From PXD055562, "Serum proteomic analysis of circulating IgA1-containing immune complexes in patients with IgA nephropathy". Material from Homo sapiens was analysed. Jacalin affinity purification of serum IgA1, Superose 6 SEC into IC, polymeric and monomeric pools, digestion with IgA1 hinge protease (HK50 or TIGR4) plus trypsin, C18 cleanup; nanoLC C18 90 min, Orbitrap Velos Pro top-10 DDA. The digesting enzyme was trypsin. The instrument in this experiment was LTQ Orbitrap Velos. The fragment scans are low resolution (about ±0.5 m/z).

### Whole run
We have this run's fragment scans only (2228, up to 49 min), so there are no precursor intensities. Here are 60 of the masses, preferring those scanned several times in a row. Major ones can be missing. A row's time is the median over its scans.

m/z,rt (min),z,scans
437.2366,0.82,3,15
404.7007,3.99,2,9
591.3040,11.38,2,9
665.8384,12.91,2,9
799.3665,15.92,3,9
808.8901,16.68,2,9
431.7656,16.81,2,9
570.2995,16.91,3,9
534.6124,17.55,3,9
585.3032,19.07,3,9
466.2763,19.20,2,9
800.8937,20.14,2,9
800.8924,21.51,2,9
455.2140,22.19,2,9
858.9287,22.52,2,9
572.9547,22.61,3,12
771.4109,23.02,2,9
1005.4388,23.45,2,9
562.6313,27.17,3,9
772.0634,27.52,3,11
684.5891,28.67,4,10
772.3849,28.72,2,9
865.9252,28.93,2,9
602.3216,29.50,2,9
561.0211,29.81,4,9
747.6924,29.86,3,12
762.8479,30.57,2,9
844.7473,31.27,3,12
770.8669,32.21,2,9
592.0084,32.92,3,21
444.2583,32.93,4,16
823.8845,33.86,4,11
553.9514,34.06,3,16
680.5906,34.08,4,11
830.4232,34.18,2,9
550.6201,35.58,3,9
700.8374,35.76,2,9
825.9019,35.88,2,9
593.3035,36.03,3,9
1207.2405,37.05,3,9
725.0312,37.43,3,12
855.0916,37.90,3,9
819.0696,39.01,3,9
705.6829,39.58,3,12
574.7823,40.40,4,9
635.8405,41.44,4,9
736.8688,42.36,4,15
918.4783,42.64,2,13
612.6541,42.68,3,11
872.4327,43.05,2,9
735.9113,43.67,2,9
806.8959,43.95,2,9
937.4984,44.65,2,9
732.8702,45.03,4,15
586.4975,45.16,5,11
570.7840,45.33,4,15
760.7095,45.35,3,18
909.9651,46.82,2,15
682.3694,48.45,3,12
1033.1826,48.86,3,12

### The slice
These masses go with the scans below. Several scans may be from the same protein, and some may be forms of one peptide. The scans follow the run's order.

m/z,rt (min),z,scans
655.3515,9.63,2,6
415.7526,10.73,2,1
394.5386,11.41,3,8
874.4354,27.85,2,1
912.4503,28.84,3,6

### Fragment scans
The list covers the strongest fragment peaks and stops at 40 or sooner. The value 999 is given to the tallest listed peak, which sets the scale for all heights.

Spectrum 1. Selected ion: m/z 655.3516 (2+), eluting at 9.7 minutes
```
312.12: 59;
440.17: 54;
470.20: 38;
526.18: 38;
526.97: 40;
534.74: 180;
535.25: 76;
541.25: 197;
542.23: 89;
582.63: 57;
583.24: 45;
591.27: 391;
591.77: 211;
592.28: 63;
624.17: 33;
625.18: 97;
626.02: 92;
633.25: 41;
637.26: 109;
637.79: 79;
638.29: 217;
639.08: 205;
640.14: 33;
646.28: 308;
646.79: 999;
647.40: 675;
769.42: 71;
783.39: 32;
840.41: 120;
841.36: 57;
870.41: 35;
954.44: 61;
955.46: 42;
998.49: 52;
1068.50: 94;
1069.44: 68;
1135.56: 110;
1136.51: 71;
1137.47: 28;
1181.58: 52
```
Fragment matches:
646.79: p-H2O^2
591.27: y10^2
638.29: b6-H2O
541.25: y4
534.74: y9^2
840.41: y7
1135.56: b10
637.26: y5-NH3
1068.50: y9
542.23: y4 13C
769.42: b7
1136.51: b10 13C
1069.44: y9 13C
954.44: y8
312.12: y2
841.36: y7 13C
440.17: y3
1181.58: y10
998.49: b9
955.46: y8 13C
470.20: b4
870.41: b8
783.39: y6
Top candidate: KLNNGEITQHR 99%

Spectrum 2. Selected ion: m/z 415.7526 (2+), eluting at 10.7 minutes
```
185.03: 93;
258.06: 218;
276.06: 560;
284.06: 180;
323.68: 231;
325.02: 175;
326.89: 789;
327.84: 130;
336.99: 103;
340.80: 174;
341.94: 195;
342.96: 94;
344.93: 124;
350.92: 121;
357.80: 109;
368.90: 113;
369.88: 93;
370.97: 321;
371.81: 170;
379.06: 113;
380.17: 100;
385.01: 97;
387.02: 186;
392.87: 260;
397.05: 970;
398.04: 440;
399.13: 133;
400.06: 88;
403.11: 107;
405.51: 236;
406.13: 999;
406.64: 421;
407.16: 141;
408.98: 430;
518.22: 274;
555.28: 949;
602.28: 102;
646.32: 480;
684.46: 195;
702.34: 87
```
Fragment matches:
555.28: b5
276.06: y2
646.32: y5
406.64: p-H2O^2
518.22: y4
323.68: y5^2
258.06: y2-H2O
684.46: b6
185.03: b2
Top candidate: ALKLEEK 99%

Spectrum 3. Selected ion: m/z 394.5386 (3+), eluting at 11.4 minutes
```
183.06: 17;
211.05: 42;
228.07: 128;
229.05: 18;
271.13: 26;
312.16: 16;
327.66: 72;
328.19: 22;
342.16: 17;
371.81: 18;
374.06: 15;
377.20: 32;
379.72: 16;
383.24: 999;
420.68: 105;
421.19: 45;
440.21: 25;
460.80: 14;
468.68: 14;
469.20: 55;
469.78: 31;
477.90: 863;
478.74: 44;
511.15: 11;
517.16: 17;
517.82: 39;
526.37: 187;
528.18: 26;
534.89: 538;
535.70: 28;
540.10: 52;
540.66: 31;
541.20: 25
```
Fragment matches:
383.24: y6-H2O^2
477.90: y8^2
534.89: y9^2
228.07: b2
420.68: y7^2
327.66: y5^2
211.05: b2-NH3
528.18: b5
440.21: y3
Top candidate: LNNGEITQHR 99%

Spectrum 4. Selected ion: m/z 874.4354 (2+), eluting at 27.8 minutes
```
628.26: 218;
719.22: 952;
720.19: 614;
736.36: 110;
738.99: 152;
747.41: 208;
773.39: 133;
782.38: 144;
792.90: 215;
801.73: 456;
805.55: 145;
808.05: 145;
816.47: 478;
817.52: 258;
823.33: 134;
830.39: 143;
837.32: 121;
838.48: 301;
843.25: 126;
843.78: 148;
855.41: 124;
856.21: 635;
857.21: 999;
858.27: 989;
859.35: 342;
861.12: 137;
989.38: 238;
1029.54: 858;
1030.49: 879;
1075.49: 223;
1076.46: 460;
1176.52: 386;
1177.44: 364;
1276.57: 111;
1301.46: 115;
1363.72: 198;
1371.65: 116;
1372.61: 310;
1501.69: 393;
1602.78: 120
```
Fragment matches:
719.22: y7
1029.54: b10
1176.52: y11
1075.49: y10
782.38: y15^2
855.41: b9-H2O
1371.65: b14
Top candidate: GQSISVTSIRPCAAETQ 90%

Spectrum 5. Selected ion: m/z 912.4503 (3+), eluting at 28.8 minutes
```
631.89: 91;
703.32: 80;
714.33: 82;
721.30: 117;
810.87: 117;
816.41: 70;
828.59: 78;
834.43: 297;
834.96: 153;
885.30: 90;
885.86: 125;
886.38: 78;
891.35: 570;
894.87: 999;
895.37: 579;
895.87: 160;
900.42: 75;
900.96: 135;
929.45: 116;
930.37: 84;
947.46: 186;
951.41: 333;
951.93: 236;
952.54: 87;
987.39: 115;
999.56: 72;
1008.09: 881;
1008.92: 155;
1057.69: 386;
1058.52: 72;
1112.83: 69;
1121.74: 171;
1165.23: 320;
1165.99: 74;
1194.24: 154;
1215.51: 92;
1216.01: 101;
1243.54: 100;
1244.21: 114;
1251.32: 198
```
Fragment matches:
894.87: y16^2
1008.09: y18^2
1057.69: y19^2
951.41: y17^2
1165.23: y21^2
834.43: b8
1251.32: y23^2
947.46: b9
1121.74: y20^2
1194.24: b22^2
721.30: b7
810.87: b15^2 or y22^3
929.45: b9-H2O
987.39: y9
1216.01: y22^2
1243.54: b23^2
631.89: y11^2
714.33: y6
703.32: b7-H2O
816.41: b8-H2O
Top candidate: YAATSQVLLPSKDVM(ox)QGTDEHVVCK 98%

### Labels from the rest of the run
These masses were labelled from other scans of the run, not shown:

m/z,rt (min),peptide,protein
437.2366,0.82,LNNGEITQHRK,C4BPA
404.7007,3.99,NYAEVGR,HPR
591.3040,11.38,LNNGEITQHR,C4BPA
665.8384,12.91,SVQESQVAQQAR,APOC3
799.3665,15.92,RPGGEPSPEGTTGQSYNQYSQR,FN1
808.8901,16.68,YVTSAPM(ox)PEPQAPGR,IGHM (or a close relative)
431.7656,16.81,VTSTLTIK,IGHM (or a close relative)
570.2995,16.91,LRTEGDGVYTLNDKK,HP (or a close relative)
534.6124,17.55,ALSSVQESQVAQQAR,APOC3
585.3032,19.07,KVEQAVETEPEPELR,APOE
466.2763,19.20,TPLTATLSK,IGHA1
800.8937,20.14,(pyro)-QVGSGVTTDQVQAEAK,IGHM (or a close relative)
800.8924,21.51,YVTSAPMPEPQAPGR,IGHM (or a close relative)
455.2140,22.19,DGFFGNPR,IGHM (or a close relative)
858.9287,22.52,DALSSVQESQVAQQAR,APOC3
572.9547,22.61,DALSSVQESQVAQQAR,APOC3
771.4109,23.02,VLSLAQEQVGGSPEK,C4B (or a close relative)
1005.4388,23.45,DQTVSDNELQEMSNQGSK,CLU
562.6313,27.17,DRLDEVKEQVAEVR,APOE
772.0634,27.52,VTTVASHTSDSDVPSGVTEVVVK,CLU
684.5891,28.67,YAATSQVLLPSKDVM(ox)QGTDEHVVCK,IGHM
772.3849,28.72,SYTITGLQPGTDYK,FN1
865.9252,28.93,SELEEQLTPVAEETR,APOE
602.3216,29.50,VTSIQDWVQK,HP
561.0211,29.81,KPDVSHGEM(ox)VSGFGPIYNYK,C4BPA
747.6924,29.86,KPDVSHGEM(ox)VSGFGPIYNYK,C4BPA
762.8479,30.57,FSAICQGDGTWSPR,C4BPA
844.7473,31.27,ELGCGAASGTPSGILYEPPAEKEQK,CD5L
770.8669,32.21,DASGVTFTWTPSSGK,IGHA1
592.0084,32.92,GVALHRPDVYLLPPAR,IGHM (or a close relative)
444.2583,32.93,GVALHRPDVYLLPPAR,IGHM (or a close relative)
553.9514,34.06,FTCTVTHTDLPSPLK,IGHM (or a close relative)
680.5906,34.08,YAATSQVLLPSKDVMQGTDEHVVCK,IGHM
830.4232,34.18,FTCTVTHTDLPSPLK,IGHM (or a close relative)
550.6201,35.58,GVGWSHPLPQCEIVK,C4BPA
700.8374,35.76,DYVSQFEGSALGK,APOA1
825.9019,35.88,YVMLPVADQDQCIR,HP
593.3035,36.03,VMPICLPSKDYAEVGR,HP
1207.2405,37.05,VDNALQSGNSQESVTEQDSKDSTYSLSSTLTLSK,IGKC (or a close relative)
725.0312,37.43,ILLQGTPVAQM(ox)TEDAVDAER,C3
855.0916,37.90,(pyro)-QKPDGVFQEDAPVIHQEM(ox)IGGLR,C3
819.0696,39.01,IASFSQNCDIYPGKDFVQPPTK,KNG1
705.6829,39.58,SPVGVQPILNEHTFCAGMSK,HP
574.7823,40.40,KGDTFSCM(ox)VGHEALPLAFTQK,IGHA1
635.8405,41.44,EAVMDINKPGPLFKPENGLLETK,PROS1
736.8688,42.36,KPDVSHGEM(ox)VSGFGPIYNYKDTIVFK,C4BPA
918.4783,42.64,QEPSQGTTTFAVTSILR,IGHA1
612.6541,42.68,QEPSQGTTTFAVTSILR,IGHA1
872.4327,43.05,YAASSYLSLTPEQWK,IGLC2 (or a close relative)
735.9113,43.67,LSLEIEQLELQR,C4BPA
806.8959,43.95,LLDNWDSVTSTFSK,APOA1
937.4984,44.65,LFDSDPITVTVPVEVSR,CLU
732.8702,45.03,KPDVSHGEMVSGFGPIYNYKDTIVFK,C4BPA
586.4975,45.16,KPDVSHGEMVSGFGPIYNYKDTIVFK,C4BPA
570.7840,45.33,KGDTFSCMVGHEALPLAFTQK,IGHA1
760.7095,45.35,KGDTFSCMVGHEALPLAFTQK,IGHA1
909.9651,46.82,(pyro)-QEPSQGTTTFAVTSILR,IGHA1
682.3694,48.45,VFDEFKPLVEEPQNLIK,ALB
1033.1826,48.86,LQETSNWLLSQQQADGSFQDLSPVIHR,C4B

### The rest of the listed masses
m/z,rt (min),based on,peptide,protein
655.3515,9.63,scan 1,KLNNGEITQHR,C4BPA
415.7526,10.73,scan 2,ALKLEEK,C3 (or a close relative)
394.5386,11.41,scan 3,LNNGEITQHR,C4BPA
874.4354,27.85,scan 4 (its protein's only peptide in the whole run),GQSISVTSIRPCAAETQ,C7 (rests on one peptide)
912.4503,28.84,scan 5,YAATSQVLLPSKDVM(ox)QGTDEHVVCK,IGHM
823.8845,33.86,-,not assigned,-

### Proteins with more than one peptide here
- Scans 1 and 3: 2 peptides of C4b-binding protein alpha chain (C4BPA, P04003). These scans cover residues 369-379 of its 597 residues.